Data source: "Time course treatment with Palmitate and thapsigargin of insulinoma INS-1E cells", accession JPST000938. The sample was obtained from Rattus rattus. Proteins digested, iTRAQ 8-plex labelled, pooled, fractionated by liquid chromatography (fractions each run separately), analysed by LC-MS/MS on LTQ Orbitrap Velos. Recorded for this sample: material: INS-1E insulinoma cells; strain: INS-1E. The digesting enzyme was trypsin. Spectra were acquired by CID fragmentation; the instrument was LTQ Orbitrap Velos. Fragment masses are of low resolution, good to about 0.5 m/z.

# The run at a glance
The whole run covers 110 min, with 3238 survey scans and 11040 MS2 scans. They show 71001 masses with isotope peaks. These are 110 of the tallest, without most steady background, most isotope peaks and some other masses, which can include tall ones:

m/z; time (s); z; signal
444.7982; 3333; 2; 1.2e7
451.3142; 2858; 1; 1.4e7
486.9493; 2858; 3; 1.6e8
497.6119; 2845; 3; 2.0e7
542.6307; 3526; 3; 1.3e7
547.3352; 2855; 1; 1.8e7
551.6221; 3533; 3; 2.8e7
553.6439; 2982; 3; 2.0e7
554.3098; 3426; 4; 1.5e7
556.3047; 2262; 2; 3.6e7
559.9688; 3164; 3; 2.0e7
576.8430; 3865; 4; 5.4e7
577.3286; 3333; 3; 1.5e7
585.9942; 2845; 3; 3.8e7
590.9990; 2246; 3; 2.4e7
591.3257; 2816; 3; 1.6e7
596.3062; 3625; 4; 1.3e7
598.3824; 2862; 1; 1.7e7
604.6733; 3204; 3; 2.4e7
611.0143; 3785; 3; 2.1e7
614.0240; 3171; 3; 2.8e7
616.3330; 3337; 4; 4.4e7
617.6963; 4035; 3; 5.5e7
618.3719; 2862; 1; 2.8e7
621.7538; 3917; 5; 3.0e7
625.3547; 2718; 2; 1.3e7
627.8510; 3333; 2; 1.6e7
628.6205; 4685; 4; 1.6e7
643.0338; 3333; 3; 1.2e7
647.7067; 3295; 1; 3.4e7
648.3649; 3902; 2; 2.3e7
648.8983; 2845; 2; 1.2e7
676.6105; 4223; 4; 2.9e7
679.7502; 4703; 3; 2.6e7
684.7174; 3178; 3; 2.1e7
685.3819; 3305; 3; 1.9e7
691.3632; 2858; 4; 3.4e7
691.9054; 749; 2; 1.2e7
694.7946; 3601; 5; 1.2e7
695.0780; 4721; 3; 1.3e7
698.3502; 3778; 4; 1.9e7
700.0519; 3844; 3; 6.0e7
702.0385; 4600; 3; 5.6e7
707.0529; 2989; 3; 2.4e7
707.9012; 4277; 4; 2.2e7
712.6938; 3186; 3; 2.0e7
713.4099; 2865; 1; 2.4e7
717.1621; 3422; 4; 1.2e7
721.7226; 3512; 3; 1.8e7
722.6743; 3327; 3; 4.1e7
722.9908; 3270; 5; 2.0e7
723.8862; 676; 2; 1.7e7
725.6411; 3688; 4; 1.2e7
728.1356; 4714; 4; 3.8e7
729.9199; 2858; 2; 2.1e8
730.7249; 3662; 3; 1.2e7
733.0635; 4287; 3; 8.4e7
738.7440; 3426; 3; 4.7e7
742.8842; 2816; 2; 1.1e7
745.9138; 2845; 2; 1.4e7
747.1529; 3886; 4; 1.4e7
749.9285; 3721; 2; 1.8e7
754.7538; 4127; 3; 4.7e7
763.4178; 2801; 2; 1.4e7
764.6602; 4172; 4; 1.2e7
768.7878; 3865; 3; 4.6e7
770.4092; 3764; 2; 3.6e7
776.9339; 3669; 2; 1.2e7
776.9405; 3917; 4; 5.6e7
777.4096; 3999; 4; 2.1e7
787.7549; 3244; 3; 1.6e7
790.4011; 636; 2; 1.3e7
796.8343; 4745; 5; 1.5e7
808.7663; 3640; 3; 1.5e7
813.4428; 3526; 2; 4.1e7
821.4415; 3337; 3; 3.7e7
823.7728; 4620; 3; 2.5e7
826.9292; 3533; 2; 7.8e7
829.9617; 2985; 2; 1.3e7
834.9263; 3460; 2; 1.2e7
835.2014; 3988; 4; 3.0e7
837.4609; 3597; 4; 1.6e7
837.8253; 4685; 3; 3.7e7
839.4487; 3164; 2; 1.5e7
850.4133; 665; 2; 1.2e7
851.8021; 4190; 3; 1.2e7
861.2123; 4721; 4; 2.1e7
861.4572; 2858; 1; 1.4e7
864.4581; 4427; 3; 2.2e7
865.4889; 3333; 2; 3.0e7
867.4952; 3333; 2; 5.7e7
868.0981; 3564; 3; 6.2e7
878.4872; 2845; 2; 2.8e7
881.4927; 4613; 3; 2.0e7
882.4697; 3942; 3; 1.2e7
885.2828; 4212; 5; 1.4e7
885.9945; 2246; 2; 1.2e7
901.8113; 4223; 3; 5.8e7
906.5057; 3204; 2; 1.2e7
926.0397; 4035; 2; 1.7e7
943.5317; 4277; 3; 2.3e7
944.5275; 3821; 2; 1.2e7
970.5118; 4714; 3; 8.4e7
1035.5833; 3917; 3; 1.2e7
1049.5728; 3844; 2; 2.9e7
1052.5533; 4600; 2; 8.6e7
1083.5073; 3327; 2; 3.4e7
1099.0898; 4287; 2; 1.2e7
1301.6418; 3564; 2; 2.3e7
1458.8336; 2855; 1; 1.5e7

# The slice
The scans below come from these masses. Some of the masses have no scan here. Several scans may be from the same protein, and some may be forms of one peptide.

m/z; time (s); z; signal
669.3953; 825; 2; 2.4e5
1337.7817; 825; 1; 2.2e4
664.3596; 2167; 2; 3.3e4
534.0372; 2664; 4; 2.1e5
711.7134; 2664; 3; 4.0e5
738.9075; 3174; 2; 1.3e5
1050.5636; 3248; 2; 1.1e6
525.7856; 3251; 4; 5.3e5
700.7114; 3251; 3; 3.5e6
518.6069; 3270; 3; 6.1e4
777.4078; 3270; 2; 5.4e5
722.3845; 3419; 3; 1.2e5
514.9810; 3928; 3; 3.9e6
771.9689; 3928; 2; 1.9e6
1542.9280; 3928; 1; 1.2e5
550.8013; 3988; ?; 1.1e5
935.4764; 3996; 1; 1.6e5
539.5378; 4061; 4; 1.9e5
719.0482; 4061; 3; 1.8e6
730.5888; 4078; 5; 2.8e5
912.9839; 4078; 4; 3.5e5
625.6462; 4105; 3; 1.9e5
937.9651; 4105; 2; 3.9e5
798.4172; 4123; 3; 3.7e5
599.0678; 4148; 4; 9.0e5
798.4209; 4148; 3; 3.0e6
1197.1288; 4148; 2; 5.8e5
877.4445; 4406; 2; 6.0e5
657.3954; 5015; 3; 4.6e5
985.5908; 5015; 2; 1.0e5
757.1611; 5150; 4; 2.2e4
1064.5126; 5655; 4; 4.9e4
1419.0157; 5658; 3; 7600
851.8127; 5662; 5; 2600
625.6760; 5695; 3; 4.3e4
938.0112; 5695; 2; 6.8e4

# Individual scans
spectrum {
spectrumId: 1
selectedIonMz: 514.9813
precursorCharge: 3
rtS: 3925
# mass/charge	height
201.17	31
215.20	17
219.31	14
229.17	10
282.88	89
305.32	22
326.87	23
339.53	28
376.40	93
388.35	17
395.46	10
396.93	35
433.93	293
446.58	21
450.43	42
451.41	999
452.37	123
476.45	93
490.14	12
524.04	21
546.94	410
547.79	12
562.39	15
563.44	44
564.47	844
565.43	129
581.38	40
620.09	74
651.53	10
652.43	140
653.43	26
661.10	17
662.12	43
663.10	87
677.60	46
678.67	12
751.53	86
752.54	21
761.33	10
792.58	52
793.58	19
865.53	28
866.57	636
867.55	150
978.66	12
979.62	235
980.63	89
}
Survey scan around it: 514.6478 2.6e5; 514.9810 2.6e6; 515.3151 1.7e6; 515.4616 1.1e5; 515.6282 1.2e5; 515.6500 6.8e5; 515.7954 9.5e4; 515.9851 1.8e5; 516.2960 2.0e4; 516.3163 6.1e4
Peptide matches:
- [+304.2054]-EFAVDIIK[+304.2054], almost certain, 99%
From: inorganic diphosphatase (Ppa1, Q499R7, Rattus norvegicus)
Peak labels: 451.41 [y1], 564.47 [y2], 866.57 [b5], 546.94 [b7^2], 433.93 [b5^2], 979.62 [b6], 867.55 [b5 iso1], 652.43 [b3], 565.43 [y2 iso1], 452.37 [y1 iso1], 376.40 [b4^2], 282.88 [y2^2], 980.63 [b6 iso1], 751.53 [b4], 792.58 [y4], 677.60 [y3], 563.44 [b2-H2O], 581.38 [b2], 396.93 [y4^2], 339.53 [y3^2], 653.43 [b3 iso1], 752.54 [b4 iso1], 446.58 [y5^2], 793.58 [y4 iso1], 678.67 [y3 iso1]

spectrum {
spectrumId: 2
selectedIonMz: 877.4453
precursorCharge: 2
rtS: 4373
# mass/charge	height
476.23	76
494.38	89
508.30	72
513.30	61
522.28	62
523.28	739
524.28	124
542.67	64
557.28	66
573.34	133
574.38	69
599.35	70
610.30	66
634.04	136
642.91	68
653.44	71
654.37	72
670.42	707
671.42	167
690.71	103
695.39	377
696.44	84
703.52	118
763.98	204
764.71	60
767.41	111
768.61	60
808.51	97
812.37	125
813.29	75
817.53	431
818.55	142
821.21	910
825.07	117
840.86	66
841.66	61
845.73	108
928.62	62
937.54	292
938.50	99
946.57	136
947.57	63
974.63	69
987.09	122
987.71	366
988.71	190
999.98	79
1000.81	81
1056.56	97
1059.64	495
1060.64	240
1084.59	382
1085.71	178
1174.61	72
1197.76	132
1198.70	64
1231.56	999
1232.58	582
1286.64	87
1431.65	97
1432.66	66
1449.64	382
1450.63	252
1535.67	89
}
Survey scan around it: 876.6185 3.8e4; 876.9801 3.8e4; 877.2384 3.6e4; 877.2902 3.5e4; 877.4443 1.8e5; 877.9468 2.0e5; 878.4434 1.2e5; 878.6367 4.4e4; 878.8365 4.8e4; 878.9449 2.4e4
Peptide matches: unidentified

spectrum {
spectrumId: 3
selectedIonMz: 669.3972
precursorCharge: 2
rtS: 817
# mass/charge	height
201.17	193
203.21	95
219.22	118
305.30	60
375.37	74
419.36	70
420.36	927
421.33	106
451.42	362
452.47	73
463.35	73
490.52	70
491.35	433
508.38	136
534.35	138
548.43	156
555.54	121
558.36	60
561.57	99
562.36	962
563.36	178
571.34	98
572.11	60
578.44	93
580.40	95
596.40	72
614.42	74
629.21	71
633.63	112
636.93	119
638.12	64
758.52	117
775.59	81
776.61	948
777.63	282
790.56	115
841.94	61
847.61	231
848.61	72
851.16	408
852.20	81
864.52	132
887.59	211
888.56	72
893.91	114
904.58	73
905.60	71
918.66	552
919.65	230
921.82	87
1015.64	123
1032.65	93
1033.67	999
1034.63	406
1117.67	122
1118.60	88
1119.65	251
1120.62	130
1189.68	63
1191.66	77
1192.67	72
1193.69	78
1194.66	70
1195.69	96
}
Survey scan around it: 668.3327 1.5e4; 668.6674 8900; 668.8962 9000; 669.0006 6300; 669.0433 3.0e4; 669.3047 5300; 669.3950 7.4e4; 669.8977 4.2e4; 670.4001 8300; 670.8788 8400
Peptide matches:
- [+304.2054]-DAAPVEK[+304.2054], highly likely, 95%
From: Anaphase-promoting complex subunit 1 (Anapc1, A6HQ36, Rattus norvegicus)
Peak labels: 562.36 [b3], 776.61 [y4], 420.36 [b1], 918.66 [y6], 491.35 [b2], 451.42 [y1], 777.63 [y4 iso1], 847.61 [y5], 919.65 [y6 iso1], 887.59 [b6], 563.36 [b3 iso1], 534.35 [a3], 758.52 [b5], 421.33 [b1 iso1], 580.40 [y2], 452.47 [y1 iso1], 463.35 [a2], 888.56 [b6 iso1], 848.61 [y5 iso1]

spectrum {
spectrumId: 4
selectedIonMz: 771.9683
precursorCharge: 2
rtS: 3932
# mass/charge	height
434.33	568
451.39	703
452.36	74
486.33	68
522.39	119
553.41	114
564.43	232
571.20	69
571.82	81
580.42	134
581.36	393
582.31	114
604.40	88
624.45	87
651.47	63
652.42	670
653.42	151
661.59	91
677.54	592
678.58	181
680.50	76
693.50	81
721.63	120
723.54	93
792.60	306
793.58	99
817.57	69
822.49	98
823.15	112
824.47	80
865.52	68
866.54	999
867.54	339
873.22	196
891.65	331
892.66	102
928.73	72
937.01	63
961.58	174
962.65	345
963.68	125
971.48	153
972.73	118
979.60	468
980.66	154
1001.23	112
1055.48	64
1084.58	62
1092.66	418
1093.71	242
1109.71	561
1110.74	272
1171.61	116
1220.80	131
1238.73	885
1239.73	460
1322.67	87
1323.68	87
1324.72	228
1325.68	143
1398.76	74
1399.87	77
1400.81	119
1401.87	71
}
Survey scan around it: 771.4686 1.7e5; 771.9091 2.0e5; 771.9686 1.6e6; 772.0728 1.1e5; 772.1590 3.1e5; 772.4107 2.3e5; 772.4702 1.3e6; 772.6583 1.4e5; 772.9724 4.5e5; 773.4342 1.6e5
The same neutral mass as scan 1, at another charge and at about the same time. Recurring here: that scan's b2, b3, b5, b6, y1, y2, y3 and y4.
Peptide matches:
- [+304.2054]-EFAVDIIK[+304.2054], almost certain, 99%
From: inorganic diphosphatase (Ppa1, Q499R7, Rattus norvegicus)
Peak labels: 866.54 [b5], 451.39 [y1], 652.42 [b3], 677.54 [y3], 434.33 [b1], 1109.71 [y7], 979.60 [b6], 1092.66 [b7], 581.36 [b2], 962.65 [y6], 867.54 [b5 iso1], 891.65 [y5], 792.60 [y4], 1110.74 [y7 iso1], 1093.71 [b7 iso1], 564.43 [y2], 678.58 [y3 iso1], 961.58 [b6-H2O], 980.66 [b6 iso1], 653.42 [b3 iso1], 963.68 [y6 iso1], 553.41 [a2], 582.31 [b2 iso1], 892.66 [y5 iso1], 793.58 [y4 iso1], 624.45 [a3], 452.36 [y1 iso1]

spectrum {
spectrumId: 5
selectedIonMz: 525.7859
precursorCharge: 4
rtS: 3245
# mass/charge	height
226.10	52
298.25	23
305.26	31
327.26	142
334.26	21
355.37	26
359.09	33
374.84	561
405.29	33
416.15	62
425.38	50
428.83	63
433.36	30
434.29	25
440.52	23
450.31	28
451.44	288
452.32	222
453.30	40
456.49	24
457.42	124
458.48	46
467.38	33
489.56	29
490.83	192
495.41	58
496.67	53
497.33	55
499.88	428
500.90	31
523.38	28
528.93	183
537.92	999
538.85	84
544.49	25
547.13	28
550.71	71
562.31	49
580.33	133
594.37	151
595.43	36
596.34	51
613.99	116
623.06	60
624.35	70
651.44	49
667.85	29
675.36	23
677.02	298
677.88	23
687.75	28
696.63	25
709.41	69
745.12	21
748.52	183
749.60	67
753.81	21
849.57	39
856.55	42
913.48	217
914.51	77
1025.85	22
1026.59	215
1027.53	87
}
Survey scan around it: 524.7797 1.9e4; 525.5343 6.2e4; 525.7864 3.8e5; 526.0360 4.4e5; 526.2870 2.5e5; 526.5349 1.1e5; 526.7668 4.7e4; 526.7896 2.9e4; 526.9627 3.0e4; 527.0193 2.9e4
Peptide matches:
- [+304.2054]-FAADM[+15.9949]GIPQTPAEK[+304.2054], almost certain, 99%
From: Isoaspartyl peptidase/L-asparaginase (Asrgl1, Q8VI04, Rattus norvegicus)
Peak labels: 537.92 [y7^2], 374.84 [y4^2], 677.02 [b10^2], 451.44 [y1], 913.48 [b6], 1026.59 [b7], 748.52 [y4], 528.93 [y7-H2O^2], 594.37 [b3 or y8^2], 580.33 [y2], 457.42 [b6^2], 613.99 [y9-H2O^2], 1027.53 [b7 iso1], 914.51 [b6 iso1], 709.41 [b4], 749.60 [y4 iso1], 623.06 [y9^2], 495.41 [a2], 651.44 [y3], 856.55 [b5], 849.57 [y5], 433.36 [y1-H2O], 523.38 [b2]

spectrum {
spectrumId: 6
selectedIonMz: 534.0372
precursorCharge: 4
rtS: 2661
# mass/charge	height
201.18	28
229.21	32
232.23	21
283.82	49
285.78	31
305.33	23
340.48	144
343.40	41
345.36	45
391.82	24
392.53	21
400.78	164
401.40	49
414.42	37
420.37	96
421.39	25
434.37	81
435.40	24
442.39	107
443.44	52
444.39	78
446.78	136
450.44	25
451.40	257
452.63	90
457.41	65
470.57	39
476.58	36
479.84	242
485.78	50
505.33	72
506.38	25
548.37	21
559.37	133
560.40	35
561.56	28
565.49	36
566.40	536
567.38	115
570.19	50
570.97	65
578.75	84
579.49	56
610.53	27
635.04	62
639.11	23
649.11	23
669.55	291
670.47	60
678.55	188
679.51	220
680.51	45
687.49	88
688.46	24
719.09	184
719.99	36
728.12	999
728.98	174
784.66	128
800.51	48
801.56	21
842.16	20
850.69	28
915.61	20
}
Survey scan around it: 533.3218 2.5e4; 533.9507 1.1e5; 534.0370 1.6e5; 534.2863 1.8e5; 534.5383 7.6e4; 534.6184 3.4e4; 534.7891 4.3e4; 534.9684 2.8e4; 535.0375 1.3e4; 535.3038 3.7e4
Peptide matches:
- [+304.2054]-SLSREDM[+15.9949]ESVLDK[+304.2054], almost certain, 99%
From: Signal recognition particle receptor subunit alpha (Srpra, Q3KRC3, Rattus norvegicus)
Peak labels: 728.12 [b10^2], 566.40 [y2], 669.55 [b9-H2O^2], 451.40 [y1], 679.51 [y3], 678.55 [b9^2], 719.09 [b10-H2O^2], 340.48 [y3^2], 784.66 [b11^2], 567.38 [y2 iso1], 434.37 [y1-NH3], 505.33 [b2], 635.04 [b8^2], 680.51 [y3 iso1], 506.38 [b2 iso1], 435.40 [y1-NH3 iso1], 548.37 [y2-H2O], 842.16 [b12^2]

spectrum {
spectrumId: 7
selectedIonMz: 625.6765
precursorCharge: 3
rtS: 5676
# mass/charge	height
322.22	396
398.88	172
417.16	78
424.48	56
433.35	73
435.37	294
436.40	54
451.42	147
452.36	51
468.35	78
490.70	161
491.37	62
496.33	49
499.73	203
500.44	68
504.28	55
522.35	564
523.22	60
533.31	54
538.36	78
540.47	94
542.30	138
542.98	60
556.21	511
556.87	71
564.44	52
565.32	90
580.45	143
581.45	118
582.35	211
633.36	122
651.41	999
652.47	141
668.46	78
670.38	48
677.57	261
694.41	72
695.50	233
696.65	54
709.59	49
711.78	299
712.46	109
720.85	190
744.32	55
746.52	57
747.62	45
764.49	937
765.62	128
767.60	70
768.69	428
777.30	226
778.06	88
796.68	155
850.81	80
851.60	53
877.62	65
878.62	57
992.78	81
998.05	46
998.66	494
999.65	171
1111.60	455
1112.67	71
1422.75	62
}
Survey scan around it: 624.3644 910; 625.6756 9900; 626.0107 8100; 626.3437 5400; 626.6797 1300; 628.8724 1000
Peptide matches:
- [+304.2054]-YNLTSDIIESIFR, almost certain, 99%
From: General transcription factor IIH subunit 1 (Gtf2h1, D3ZYG3, Rattus norvegicus)
Peak labels: 651.41 [y5], 764.49 [y6], 522.35 [y4], 556.21 [b7^2], 998.66 [b6], 1111.60 [b7], 768.69 [b11-H2O^2], 322.22 [y2], 435.37 [y3], 677.57 [b9^2], 695.50 [b3], 777.30 [b11^2], 582.35 [b2], 499.73 [b6^2], 720.85 [b10^2], 398.88 [b4^2], 999.65 [b6 iso1], 652.47 [y5 iso1], 765.62 [y6 iso1], 633.36 [y5-H2O], 540.47 [y9^2], 565.32 [b2-NH3], 668.46 [b9-H2O^2], 468.35 [b1], 1112.67 [b7 iso1], 877.62 [y7], 1422.75 [b10-H2O], 523.22 [y4 iso1], 746.52 [y6-H2O], 504.28 [y4-H2O], 436.40 [y3 iso1], 696.65 [b3 iso1], 564.44 [b2-H2O]

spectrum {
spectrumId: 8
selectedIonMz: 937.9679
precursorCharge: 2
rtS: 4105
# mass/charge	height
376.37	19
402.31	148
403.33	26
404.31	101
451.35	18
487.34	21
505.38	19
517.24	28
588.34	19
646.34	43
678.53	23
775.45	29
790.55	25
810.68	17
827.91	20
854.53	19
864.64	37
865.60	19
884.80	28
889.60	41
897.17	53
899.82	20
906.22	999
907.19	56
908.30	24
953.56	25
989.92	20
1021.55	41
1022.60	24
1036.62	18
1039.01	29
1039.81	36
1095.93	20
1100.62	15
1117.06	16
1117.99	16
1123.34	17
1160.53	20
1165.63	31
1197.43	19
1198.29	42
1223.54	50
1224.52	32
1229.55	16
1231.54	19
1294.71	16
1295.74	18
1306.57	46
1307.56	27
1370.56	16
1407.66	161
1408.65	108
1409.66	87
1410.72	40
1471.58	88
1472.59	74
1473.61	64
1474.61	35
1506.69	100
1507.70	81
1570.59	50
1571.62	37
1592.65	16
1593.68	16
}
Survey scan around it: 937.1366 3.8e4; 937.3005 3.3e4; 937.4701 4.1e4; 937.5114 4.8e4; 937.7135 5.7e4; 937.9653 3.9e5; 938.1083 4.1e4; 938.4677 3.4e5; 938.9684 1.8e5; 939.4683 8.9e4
Peptide matches:
- [+304.2054]-VTM[+15.9949]W[+15.9949]VFEEDIGGR, highly likely, 90%
From: Glycerol-3-phosphate dehydrogenase [NAD(+)], cytoplasmic (Gpd1, O35077, Rattus norvegicus)
Peak labels: 402.31 [y4], 404.31 [b1], 1471.58 [y12], 1472.59 [y12 iso1], 1223.54 [y10], 646.34 [y6], 1021.55 [y9], 1224.52 [y10 iso1], 775.45 [y7], 517.24 [y5], 403.33 [y4 iso1], 953.56 [b5], 1022.60 [y9 iso1], 487.34 [b2-H2O], 505.38 [b2], 1100.62 [b6]

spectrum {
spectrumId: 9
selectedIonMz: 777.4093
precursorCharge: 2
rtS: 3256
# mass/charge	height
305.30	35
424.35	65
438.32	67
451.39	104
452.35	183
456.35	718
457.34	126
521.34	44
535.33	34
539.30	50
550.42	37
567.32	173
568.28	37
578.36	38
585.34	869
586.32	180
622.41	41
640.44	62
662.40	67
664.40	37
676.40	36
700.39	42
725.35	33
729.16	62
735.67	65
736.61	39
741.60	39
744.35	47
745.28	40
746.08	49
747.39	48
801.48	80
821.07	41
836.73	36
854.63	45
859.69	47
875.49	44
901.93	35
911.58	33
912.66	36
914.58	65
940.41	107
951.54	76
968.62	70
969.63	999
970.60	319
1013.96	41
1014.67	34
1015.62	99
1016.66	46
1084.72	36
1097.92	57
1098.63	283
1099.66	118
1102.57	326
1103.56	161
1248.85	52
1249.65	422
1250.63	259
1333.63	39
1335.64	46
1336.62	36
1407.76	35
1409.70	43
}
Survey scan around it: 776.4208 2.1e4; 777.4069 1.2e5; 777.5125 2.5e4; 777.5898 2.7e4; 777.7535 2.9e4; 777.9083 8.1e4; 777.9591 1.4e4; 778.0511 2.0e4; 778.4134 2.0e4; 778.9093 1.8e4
Peptide matches:
- [+304.2054]-FSTLTDEPSPR, almost certain, 99%
From: GTPase activating protein and VPS9 domains 1 (Gapvd1, D4A022, Rattus norvegicus)
Peak labels: 969.63 [b6], 585.34 [y5], 456.35 [y4], 1102.57 [y10], 970.60 [b6 iso1], 1098.63 [b7], 452.35 [b1], 586.32 [y5 iso1], 567.32 [y5-H2O], 1103.56 [y10 iso1], 457.34 [y4 iso1], 1099.66 [b7 iso1], 1015.62 [y9], 801.48 [y7], 951.54 [b6-H2O], 438.32 [y4-H2O], 424.35 [a1], 914.58 [y8], 640.44 [b3], 539.30 [b2], 1016.66 [y9 iso1], 854.63 [b5], 521.34 [b2-H2O], 700.39 [y6], 622.41 [b3-H2O]

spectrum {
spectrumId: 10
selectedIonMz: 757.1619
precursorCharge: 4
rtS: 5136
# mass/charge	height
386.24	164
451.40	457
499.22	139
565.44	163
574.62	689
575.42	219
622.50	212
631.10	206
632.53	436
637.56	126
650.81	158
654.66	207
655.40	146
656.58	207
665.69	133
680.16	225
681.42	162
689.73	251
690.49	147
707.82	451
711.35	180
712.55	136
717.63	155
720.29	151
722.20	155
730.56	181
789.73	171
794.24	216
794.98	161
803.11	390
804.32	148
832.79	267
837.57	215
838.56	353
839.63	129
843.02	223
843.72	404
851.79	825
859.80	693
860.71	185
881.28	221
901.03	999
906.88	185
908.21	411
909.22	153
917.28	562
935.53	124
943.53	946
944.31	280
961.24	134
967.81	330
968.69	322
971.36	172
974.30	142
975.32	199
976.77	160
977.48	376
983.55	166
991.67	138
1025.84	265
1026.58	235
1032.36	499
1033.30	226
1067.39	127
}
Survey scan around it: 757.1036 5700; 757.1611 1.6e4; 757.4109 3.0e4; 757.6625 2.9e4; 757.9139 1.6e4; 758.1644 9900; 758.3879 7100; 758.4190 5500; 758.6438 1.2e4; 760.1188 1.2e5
Peptide matches:
- [+304.2054]-NHTRVTFFIIADLTDDPQWK[+304.2054], less likely, 25%
From: Olfactory receptor (Or6c69e, A0A0G2JYZ7, Rattus norvegicus), if the peptide is right
Peak labels: 917.28 [b13^2], 451.40 [y1], 908.21 [b13-H2O^2], 803.11 [b11^2], 977.48 [y5], 967.81 [b14^2], 654.66 [b8^2], 637.56 [y2]

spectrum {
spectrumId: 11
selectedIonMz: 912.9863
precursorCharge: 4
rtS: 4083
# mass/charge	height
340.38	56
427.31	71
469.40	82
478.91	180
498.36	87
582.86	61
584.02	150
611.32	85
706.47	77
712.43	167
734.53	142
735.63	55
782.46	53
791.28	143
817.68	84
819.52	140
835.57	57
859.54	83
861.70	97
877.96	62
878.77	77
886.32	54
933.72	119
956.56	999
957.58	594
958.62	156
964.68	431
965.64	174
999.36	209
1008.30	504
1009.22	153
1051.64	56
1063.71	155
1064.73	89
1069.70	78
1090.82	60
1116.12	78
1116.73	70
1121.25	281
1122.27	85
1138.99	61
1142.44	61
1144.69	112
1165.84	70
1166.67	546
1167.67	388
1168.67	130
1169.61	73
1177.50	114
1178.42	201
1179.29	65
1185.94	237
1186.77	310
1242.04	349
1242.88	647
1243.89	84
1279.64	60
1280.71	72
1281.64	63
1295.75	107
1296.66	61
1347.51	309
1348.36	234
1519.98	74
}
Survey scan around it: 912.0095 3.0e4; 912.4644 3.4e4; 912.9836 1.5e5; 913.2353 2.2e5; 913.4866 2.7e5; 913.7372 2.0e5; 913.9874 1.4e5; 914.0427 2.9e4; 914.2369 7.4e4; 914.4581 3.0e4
Peptide matches:
- [+304.2054]-SNLDTEVTTTK[+304.2054]ESPEIEPLPFTLAHDR, almost certain, 99%
From: Dual E2 ubiquitin-conjugating enzyme/E3 ubiquitin-protein ligase BIRC6 (Birc6, A0A0G2JZ53, Rattus norvegicus)
Peak labels: 956.56 [y8], 957.58 [y8 iso1], 1166.67 [y10], 1008.30 [b13^2], 964.68 [b12^2 or b6], 1167.67 [y10 iso1], 1242.04 [b17^2], 1347.51 [b19^2], 1121.25 [b15^2], 999.36 [b13-H2O^2], 478.91 [y8^2], 712.43 [y6], 1063.71 [b7], 584.02 [y10^2], 734.53 [b4], 1295.75 [y11], 861.70 [y15^2], 1064.73 [b7 iso1], 498.36 [y4], 611.32 [y5], 859.54 [y7], 1069.70 [y9], 706.47 [a4], 1519.98 [b22^2], 427.31 [y3], 582.86 [b8^2], 1142.44 [y17^2], 1296.66 [y11 iso1], 835.57 [b5], 1051.64 [y9-H2O], 735.63 [b4 iso1]

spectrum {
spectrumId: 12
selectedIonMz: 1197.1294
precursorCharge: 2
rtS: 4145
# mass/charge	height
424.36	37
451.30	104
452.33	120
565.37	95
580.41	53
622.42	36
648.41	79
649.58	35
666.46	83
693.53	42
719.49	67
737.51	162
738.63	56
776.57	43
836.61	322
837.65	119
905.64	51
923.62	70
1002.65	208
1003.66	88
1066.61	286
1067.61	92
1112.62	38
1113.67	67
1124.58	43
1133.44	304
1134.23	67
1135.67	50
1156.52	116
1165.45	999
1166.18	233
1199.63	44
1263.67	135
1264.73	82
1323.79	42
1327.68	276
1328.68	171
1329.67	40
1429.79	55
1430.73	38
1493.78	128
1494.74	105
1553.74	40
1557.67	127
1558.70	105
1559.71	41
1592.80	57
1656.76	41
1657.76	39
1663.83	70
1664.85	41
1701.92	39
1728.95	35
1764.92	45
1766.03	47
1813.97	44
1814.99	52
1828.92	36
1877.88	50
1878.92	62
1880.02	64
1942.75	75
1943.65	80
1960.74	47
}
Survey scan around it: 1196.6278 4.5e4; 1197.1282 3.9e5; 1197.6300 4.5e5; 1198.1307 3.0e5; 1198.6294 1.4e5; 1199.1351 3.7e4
Peptide matches:
- [+304.2054]-FLTAVSM[+15.9949]EQPEM[+15.9949]LEK[+304.2054], almost certain, 99%
From: Glutathione S-transferase kappa 1 (Gstk1, P24473, Rattus norvegicus)
Peak labels: 836.61 [b5], 1066.61 [y6], 1327.68 [b9], 1328.68 [b9 iso1], 737.51 [b4], 1557.67 [y10], 452.33 [b1], 837.65 [b5 iso1], 1558.70 [y10 iso1], 451.30 [y1], 565.37 [b2], 1067.61 [y6 iso1], 666.46 [b3], 648.41 [b3-H2O], 923.62 [b6], 719.49 [b4-H2O], 738.63 [b4 iso1], 580.41 [y2], 1814.99 [b13 iso1], 905.64 [b6-H2O], 1199.63 [b8], 1813.97 [b13], 1323.79 [y8], 693.53 [y3], 1656.76 [y11], 1553.74 [b11], 1657.76 [y11 iso1], 424.36 [a1], 1828.92 [y13], 649.58 [b3-H2O iso1]

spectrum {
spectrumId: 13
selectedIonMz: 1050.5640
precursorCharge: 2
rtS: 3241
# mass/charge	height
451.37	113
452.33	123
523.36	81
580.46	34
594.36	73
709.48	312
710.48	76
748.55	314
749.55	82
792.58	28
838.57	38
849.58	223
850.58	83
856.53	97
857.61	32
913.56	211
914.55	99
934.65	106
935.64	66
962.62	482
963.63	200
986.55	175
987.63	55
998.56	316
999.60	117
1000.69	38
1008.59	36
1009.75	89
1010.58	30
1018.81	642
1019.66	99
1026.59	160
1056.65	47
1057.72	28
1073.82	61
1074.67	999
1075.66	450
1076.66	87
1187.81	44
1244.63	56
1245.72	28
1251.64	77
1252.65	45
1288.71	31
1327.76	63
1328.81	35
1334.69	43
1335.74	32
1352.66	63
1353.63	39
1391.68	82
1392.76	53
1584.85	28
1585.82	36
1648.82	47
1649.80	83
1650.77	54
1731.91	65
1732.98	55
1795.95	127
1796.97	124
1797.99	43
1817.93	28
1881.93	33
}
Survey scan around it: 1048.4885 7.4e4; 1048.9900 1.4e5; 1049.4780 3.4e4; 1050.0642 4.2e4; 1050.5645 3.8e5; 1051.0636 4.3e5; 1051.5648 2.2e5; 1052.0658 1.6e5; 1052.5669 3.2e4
Same neutral mass as scan 5, in a different charge state and at about the same time. Shared peaks include scan 5's b4, b5, b6, b7, y1, y2, y4 and y5.
Peptide matches:
- [+304.2054]-FAADM[+15.9949]GIPQTPAEK[+304.2054], almost certain, 99%
From: Isoaspartyl peptidase/L-asparaginase (Asrgl1, Q8VI04, Rattus norvegicus)
Peak labels: 1074.67 [y7], 1075.66 [y7 iso1], 998.56 [a7], 748.55 [y4], 709.48 [b4], 849.58 [y5], 913.56 [b6], 1026.59 [b7], 452.33 [b1], 451.37 [y1], 914.55 [b6 iso1], 856.53 [b5], 850.58 [y5 iso1], 1649.80 [b13], 749.55 [y4 iso1], 1391.68 [y10], 523.36 [b2], 1251.64 [b9], 710.48 [b4 iso1], 1352.66 [b10], 1650.77 [b13 iso1], 1392.76 [y10 iso1], 1648.82 [y13], 1056.65 [y7-H2O], 1252.65 [b9 iso1], 1187.81 [y8], 1334.69 [b10-H2O], 1353.63 [b10 iso1], 838.57 [b5-H2O], 1008.59 [b7-H2O], 580.46 [y2], 857.61 [b5 iso1]

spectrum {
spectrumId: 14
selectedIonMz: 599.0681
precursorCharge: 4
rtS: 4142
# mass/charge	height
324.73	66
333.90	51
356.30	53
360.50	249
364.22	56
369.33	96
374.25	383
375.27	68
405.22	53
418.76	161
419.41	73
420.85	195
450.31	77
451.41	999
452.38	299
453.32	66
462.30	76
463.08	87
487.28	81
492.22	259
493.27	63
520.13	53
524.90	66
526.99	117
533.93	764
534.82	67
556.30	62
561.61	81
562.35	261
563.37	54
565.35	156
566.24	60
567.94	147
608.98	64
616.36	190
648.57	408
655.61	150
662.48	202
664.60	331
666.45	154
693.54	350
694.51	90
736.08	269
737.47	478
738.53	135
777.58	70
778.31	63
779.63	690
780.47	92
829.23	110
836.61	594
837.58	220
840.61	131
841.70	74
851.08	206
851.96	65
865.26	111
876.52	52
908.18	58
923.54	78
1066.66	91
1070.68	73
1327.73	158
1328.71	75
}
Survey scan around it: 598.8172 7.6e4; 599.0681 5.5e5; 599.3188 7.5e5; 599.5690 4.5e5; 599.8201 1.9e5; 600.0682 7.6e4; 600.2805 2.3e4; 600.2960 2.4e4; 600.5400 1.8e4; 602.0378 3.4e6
The same neutral mass as scan 12, in a different charge state and at about the same time. The peaks in common include that scan's b3, b4, b5, b6, b9, y1, y3 and y6.
Peptide matches:
- [+304.2054]-FLTAVSM[+15.9949]EQPEM[+15.9949]LEK[+304.2054], almost certain, 99%
From: Glutathione S-transferase kappa 1 (Gstk1, P24473, Rattus norvegicus)
Peak labels: 451.41 [y1], 533.93 [y6^2], 779.63 [y10^2], 836.61 [b5], 737.47 [b4], 693.54 [y3], 664.60 [b9^2], 736.08 [y9^2], 562.35 [y2-H2O], 837.58 [b5 iso1], 851.08 [b12^2], 662.48 [y8^2], 420.85 [y4^2], 1327.73 [b9], 565.35 [b2], 666.45 [b3], 655.61 [b9-H2O^2], 738.53 [b4 iso1], 840.61 [y4], 526.99 [b7-H2O^2], 829.23 [y11^2], 369.33 [b4^2], 1066.66 [y6], 694.51 [y3 iso1], 923.54 [b6], 1328.71 [b9 iso1], 841.70 [y4 iso1], 1070.68 [b7], 777.58 [b11^2], 566.24 [b2 iso1]

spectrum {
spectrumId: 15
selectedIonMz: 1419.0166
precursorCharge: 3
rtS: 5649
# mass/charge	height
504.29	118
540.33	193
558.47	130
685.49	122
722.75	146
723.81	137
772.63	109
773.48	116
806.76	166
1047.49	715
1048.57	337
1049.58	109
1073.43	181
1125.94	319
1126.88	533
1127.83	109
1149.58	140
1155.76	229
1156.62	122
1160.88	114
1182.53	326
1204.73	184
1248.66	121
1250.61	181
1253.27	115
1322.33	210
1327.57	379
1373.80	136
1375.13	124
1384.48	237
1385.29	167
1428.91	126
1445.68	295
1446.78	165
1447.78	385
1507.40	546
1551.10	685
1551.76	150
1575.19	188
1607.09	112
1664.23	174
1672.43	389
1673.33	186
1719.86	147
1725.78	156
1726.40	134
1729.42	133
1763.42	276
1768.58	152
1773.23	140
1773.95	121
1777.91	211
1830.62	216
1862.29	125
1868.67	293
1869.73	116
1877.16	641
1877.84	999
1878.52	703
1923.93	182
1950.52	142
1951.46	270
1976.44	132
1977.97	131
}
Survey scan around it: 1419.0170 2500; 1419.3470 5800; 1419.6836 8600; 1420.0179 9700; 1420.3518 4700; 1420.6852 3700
Peptide matches:
- [+42.0106]-AELFPLAEELSC[+57.0215]SIC[+57.0215]LEPFK[+304.2054]EPVTTPC[+57.0215]GHNFC[+57.0215]R, highly likely, 90%
From: E3 ubiquitin/ISG15 ligase TRIM25 (Trim25, Q6P7B3, Rattus norvegicus)
Peak labels: 1047.49 [y8], 1878.52 [b30-H2O^2], 1551.10 [y23^2], 1877.16 [y29^2], 1507.40 [y22^2], 1327.57 [y19^2], 1048.57 [y8 iso1], 1125.94 [y16^2], 1445.68 [y12], 1155.76 [b10], 1830.62 [b29^2], 1446.78 [y12 iso1], 1950.52 [y30^2], 685.49 [a6], 1156.62 [b10 iso1]

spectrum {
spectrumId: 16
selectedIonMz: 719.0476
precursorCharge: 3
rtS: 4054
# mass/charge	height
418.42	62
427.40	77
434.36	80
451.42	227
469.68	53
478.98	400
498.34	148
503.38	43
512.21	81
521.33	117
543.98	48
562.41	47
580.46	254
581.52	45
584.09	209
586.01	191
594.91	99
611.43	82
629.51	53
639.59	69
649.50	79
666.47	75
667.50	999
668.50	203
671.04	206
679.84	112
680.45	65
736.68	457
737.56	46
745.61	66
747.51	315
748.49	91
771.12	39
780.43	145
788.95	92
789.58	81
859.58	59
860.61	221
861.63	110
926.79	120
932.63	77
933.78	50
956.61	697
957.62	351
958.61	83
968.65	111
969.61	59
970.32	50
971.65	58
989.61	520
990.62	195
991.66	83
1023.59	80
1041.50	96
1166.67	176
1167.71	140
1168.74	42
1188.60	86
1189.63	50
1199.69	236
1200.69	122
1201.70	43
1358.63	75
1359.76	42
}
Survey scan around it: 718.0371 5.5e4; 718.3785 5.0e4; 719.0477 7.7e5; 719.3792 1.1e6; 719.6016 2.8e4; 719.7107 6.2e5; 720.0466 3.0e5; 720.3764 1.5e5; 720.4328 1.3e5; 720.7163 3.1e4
Compared with scan 11, this peptide measures about 1493.80 Da lighter. The peaks in common include that scan's y3, y4, y5, y7, y8, y8^2, y10 and y10^2.
Peptide matches:
- [+304.2054]-ESPEIEPLPFTLAHDR, almost certain, 99%
From: Dual E2 ubiquitin-conjugating enzyme/E3 ubiquitin-protein ligase BIRC6 (Birc6, A0A0G2JZ53, Rattus norvegicus)
Peak labels: 956.61 [y8], 989.61 [b6], 478.98 [y8^2], 957.62 [y8 iso1], 747.51 [b4], 1199.69 [b8], 860.61 [b5], 584.09 [y10^2], 990.62 [b6 iso1], 1166.67 [y10], 498.34 [y4], 1167.71 [y10 iso1], 1200.69 [b8 iso1], 521.33 [b2], 748.49 [b4 iso1], 611.43 [y5], 434.36 [b1], 427.40 [y3], 639.59 [y11-H2O^2], 859.58 [y7], 971.65 [b6-H2O], 503.38 [b2-H2O]

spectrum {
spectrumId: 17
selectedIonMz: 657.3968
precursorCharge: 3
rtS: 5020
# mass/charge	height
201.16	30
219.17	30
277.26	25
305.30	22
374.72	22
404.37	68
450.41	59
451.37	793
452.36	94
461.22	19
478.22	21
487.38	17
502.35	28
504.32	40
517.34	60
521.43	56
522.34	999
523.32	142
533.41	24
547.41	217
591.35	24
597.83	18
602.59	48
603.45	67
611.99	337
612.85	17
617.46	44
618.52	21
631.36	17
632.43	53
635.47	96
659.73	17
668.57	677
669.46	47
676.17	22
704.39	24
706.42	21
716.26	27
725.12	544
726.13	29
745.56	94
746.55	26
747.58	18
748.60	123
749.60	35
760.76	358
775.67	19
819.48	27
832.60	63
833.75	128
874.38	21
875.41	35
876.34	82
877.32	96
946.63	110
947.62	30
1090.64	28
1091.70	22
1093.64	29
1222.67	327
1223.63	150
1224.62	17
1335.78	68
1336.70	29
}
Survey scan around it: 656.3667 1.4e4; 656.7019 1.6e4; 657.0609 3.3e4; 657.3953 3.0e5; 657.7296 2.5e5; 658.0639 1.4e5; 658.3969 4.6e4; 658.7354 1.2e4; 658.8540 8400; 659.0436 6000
Peptide matches:
- [+304.2054]-VLDLSNFEILAK[+304.2054], almost certain, 99%
From: Dual E2 ubiquitin-conjugating enzyme/E3 ubiquitin-protein ligase BIRC6 (Birc6, A0A0G2JZ53, Rattus norvegicus)
Peak labels: 522.34 [y2], 451.37 [y1], 668.57 [b9^2], 725.12 [b10^2], 760.76 [b11^2], 611.99 [b8^2], 1222.67 [b8], 547.41 [b7^2], 1223.63 [b8 iso1], 523.32 [y2 iso1], 748.60 [y4], 946.63 [b6], 635.47 [y3], 452.36 [y1 iso1], 745.56 [b4], 1335.78 [b9], 404.37 [b1], 832.60 [b5], 517.34 [b2], 632.43 [b3], 617.46 [y3-H2O], 749.60 [y4 iso1], 947.62 [b6 iso1], 1093.64 [b7], 1336.70 [b9 iso1], 746.55 [b4 iso1]

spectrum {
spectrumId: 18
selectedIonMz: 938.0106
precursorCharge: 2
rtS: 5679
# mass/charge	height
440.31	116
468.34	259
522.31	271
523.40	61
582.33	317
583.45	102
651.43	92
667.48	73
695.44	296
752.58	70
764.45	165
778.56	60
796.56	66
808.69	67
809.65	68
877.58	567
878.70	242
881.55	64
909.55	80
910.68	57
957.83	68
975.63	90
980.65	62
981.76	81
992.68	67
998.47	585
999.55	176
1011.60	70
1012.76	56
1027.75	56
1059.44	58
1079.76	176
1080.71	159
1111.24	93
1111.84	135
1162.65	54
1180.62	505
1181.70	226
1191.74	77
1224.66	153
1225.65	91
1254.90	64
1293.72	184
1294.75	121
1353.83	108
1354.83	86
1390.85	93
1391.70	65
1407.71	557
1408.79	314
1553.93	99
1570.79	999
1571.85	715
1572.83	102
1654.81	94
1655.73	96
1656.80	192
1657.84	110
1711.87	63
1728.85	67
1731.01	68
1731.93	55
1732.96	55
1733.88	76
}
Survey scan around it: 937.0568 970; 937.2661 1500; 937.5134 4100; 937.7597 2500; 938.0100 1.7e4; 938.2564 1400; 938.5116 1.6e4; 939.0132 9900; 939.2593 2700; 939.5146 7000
The same neutral mass as scan 7, in a different charge state and at about the same time. Shared peaks include that scan's b1, b2, b3, b6, y4, y5, y6 and y7.
Peptide matches:
- [+304.2054]-YNLTSDIIESIFR, almost certain, 99%
From: General transcription factor IIH subunit 1 (Gtf2h1, D3ZYG3, Rattus norvegicus)
Peak labels: 998.47 [b6], 877.58 [y7], 1407.71 [y12], 1180.62 [y10], 582.33 [b2], 1408.79 [y12 iso1], 695.44 [b3], 522.31 [y4], 468.34 [b1], 878.70 [y7 iso1], 1181.70 [y10 iso1], 1293.72 [y11], 999.55 [b6 iso1], 1079.76 [y9], 764.45 [y6], 1224.66 [b8], 1294.75 [y11 iso1], 440.31 [a1], 1353.83 [b9], 583.45 [b2 iso1], 1553.93 [b11], 651.43 [y5], 1225.65 [b8 iso1], 1354.83 [b9 iso1], 667.48 [a3], 992.68 [y8], 796.56 [b4], 980.65 [b6-H2O], 523.40 [y4 iso1], 778.56 [b4-H2O], 1162.65 [y10-H2O]

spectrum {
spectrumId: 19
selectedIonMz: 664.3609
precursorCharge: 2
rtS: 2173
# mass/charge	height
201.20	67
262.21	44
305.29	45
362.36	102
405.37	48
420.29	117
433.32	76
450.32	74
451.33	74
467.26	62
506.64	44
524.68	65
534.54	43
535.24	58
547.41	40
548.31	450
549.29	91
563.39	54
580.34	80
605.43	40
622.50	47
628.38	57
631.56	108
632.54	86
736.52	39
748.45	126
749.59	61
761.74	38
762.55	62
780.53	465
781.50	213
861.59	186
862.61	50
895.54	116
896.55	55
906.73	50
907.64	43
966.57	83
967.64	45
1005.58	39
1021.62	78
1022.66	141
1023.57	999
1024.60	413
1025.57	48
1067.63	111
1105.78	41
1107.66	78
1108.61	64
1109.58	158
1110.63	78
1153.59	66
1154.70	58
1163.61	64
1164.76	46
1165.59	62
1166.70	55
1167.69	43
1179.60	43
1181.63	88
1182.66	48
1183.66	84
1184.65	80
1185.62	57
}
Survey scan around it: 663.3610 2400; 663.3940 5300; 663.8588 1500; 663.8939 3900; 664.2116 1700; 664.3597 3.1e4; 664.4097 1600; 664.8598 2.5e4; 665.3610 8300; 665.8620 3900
Peptide matches:
- [+304.2054]-GADTVIYER, almost certain, 99%
From: Phospholipid-transporting ATPase IC (Atp8b1, D4AA47, Rattus norvegicus)
Peak labels: 780.53 [y6], 548.31 [b3], 781.50 [y6 iso1], 861.59 [b6], 748.45 [b5], 895.54 [y7], 362.36 [b1], 549.29 [b3 iso1], 966.57 [y8], 580.34 [y4], 433.32 [b2], 450.32 [y3-NH3], 1153.59 [b8], 762.55 [y6-H2O], 467.26 [y3], 749.59 [b5 iso1], 1154.70 [b8 iso1], 896.55 [y7 iso1], 563.39 [y4-NH3], 862.61 [b6 iso1], 405.37 [a2], 967.64 [y8 iso1]

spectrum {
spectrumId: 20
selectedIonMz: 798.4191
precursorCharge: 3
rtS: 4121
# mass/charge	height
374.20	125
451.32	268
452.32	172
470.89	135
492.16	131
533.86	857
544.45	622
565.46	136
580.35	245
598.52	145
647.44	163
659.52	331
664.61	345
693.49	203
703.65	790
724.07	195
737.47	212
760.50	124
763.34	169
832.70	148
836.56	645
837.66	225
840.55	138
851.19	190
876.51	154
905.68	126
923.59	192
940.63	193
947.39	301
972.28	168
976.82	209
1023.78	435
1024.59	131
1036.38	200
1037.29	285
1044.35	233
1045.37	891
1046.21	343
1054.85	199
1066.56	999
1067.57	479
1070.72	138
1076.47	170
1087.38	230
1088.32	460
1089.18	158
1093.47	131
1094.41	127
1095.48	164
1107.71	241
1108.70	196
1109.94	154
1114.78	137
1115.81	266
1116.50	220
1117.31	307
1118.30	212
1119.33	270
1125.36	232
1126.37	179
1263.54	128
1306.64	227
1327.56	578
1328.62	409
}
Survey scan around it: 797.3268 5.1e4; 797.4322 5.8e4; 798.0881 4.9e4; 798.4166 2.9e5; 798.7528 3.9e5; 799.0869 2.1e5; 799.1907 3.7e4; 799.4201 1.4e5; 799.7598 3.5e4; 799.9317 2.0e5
Same neutral mass as scan 14, at another charge and at about the same time. Shared peaks include that scan's b9, b9^2, b12^2, y1, y3, y4, y6 and y6^2.
Peptide matches:
- [+304.2054]-FLTAVSM[+15.9949]EQPEM[+15.9949]LEK[+304.2054], almost certain, 99%
From: Glutathione S-transferase kappa 1 (Gstk1, P24473, Rattus norvegicus)
Peak labels: 1066.56 [y6], 533.86 [y6^2], 836.56 [b5], 1327.56 [b9], 1067.57 [y6 iso1], 1328.62 [b9 iso1], 664.61 [b9^2], 451.32 [y1], 580.35 [y2], 1306.64 [y8-NH3], 837.66 [b5 iso1], 737.47 [b4], 693.49 [y3], 923.59 [b6], 851.19 [b12^2], 840.55 [y4], 1070.72 [b7], 565.46 [b2]

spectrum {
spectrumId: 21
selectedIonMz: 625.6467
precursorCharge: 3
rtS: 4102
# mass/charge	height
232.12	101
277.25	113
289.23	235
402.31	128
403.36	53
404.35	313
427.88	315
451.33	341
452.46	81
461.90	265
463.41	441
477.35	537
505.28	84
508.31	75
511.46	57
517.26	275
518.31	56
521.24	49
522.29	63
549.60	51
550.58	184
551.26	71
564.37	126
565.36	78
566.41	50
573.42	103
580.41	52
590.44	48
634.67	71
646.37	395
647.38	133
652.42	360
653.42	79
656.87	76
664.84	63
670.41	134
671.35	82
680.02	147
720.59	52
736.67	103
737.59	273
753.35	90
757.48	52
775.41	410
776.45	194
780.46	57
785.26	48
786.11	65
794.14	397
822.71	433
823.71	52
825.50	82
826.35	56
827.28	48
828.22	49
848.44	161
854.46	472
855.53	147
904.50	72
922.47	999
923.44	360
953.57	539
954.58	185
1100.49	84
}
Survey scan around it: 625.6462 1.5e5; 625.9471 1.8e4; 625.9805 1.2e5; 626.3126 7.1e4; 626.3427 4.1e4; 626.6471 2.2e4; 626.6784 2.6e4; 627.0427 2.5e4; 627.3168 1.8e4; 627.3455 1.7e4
The same neutral mass as scan 8, at another charge and at about the same time. Shared peaks include that scan's b1, b2, b5, b6, y4, y5, y6 and y7.
Peptide matches:
- [+304.2054]-VTM[+15.9949]W[+15.9949]VFEEDIGGR, highly likely, 90%
From: Glycerol-3-phosphate dehydrogenase [NAD(+)], cytoplasmic (Gpd1, O35077, Rattus norvegicus)
Peak labels: 922.47 [y8], 953.57 [b5], 477.35 [a2], 854.46 [b4], 822.71 [b11^2], 775.41 [y7], 794.14 [b10^2], 646.37 [y6], 652.42 [b3], 923.44 [y8 iso1], 427.88 [b4^2], 404.35 [b1], 517.26 [y5], 737.59 [b9^2], 461.90 [y8^2], 289.23 [y3], 776.45 [y7 iso1], 954.58 [b5 iso1], 680.02 [b8^2], 855.53 [b4 iso1], 647.38 [y6 iso1], 402.31 [y4], 736.67 [y12^2], 232.12 [y2], 1100.49 [b6], 505.28 [b2], 653.42 [b3 iso1], 904.50 [y8-H2O], 511.46 [y9^2], 518.31 [y5 iso1], 757.48 [y7-H2O]

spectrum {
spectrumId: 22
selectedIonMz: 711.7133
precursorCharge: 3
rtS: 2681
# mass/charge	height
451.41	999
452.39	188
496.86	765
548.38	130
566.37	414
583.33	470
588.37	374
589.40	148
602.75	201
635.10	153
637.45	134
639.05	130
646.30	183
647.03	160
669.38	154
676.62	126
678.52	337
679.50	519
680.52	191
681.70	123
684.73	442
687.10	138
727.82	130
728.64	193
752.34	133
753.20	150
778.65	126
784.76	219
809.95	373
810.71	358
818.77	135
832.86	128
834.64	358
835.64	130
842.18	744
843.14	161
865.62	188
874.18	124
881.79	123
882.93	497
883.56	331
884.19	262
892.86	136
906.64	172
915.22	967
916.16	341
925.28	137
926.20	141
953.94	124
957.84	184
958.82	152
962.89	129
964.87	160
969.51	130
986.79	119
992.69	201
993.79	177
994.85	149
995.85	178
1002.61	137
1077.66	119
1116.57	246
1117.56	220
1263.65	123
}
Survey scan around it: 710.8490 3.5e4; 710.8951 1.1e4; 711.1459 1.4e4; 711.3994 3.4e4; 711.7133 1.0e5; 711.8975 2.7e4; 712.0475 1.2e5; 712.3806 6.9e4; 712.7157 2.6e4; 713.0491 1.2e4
Same neutral mass as scan 6, in a different charge state and at about the same time. The peaks in common include scan 6's b8^2, b9^2, b11^2, b12^2, y1, y2 and y3.
Peptide matches:
- [+304.2054]-SLSREDM[+15.9949]ESVLDK[+304.2054], almost certain, 99%
From: Signal recognition particle receptor subunit alpha (Srpra, Q3KRC3, Rattus norvegicus)
Peak labels: 451.41 [y1], 496.86 [b6^2], 842.18 [b12^2], 679.50 [y3], 566.37 [y2], 678.52 [b9^2], 784.76 [b11^2], 992.69 [b6], 680.52 [y3 iso1], 865.62 [y5], 452.39 [y1 iso1], 669.38 [b9-H2O^2], 635.10 [b8^2], 548.38 [y2-H2O], 778.65 [y4]

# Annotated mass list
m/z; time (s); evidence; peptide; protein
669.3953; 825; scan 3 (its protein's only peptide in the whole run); [+304.2054]-DAAPVEK[+304.2054]; Anapc1 (rests on one peptide)
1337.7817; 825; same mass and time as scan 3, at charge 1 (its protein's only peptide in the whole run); [+304.2054]-DAAPVEK[+304.2054]; Anapc1 (rests on one peptide)
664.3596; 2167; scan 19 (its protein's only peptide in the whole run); [+304.2054]-GADTVIYER; Atp8b1 (rests on one peptide)
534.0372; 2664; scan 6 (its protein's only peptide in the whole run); [+304.2054]-SLSREDM[+15.9949]ESVLDK[+304.2054]; Srpra (rests on one peptide)
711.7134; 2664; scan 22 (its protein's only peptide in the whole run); [+304.2054]-SLSREDM[+15.9949]ESVLDK[+304.2054]; Srpra (rests on one peptide)
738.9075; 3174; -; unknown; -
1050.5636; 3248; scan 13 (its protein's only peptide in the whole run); [+304.2054]-FAADM[+15.9949]GIPQTPAEK[+304.2054]; Asrgl1 (rests on one peptide)
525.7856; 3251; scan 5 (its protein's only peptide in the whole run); [+304.2054]-FAADM[+15.9949]GIPQTPAEK[+304.2054]; Asrgl1 (rests on one peptide)
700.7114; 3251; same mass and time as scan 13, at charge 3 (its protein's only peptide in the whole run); [+304.2054]-FAADM[+15.9949]GIPQTPAEK[+304.2054]; Asrgl1 (rests on one peptide)
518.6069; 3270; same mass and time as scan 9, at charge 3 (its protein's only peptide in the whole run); [+304.2054]-FSTLTDEPSPR; Gapvd1 (rests on one peptide)
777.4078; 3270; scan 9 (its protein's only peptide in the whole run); [+304.2054]-FSTLTDEPSPR; Gapvd1 (rests on one peptide)
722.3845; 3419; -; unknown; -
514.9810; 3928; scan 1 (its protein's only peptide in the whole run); [+304.2054]-EFAVDIIK[+304.2054]; Ppa1 (rests on one peptide)
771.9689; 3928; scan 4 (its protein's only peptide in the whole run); [+304.2054]-EFAVDIIK[+304.2054]; Ppa1 (rests on one peptide)
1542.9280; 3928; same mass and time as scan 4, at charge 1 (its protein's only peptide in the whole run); [+304.2054]-EFAVDIIK[+304.2054]; Ppa1 (rests on one peptide)
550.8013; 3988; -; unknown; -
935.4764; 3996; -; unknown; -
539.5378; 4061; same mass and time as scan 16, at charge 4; [+304.2054]-ESPEIEPLPFTLAHDR; Birc6
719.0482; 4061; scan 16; [+304.2054]-ESPEIEPLPFTLAHDR; Birc6
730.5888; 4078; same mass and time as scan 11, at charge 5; [+304.2054]-SNLDTEVTTTK[+304.2054]ESPEIEPLPFTLAHDR; Birc6
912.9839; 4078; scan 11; [+304.2054]-SNLDTEVTTTK[+304.2054]ESPEIEPLPFTLAHDR; Birc6
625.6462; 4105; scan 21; [+304.2054]-VTM[+15.9949]W[+15.9949]VFEEDIGGR; Gpd1
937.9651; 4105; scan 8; [+304.2054]-VTM[+15.9949]W[+15.9949]VFEEDIGGR; Gpd1
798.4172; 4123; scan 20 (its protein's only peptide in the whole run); [+304.2054]-FLTAVSM[+15.9949]EQPEM[+15.9949]LEK[+304.2054]; Gstk1 (rests on one peptide)
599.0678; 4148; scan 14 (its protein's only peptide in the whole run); [+304.2054]-FLTAVSM[+15.9949]EQPEM[+15.9949]LEK[+304.2054]; Gstk1 (rests on one peptide)
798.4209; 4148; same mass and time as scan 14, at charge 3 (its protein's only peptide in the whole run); [+304.2054]-FLTAVSM[+15.9949]EQPEM[+15.9949]LEK[+304.2054]; Gstk1 (rests on one peptide)
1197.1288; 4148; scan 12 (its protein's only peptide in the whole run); [+304.2054]-FLTAVSM[+15.9949]EQPEM[+15.9949]LEK[+304.2054]; Gstk1 (rests on one peptide)
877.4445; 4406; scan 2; unknown; -
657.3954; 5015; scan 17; [+304.2054]-VLDLSNFEILAK[+304.2054]; Birc6
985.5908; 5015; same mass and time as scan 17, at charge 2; [+304.2054]-VLDLSNFEILAK[+304.2054]; Birc6
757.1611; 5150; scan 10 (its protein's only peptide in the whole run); [+304.2054]-NHTRVTFFIIADLTDDPQWK[+304.2054] (only a guess); Or6c69e, if the peptide is right (rests on one peptide)
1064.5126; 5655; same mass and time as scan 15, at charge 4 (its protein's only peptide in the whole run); [+42.0106]-AELFPLAEELSC[+57.0215]SIC[+57.0215]LEPFK[+304.2054]EPVTTPC[+57.0215]GHNFC[+57.0215]R; Trim25 (rests on one peptide)
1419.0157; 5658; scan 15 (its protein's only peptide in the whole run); [+42.0106]-AELFPLAEELSC[+57.0215]SIC[+57.0215]LEPFK[+304.2054]EPVTTPC[+57.0215]GHNFC[+57.0215]R; Trim25 (rests on one peptide)
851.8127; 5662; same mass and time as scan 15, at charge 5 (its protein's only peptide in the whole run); [+42.0106]-AELFPLAEELSC[+57.0215]SIC[+57.0215]LEPFK[+304.2054]EPVTTPC[+57.0215]GHNFC[+57.0215]R; Trim25 (rests on one peptide)
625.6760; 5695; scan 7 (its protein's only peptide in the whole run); [+304.2054]-YNLTSDIIESIFR; Gtf2h1 (rests on one peptide)
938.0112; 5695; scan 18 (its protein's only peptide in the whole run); [+304.2054]-YNLTSDIIESIFR; Gtf2h1 (rests on one peptide)

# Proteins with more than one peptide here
- Scans 11, 16 and 17: 3 peptides of Dual E2 ubiquitin-conjugating enzyme/E3 ubiquitin-protein ligase BIRC6 (Birc6, A0A0G2JZ53, Rattus norvegicus). These scans cover residues 974-985 and 2391-2417 of its 4949 residues.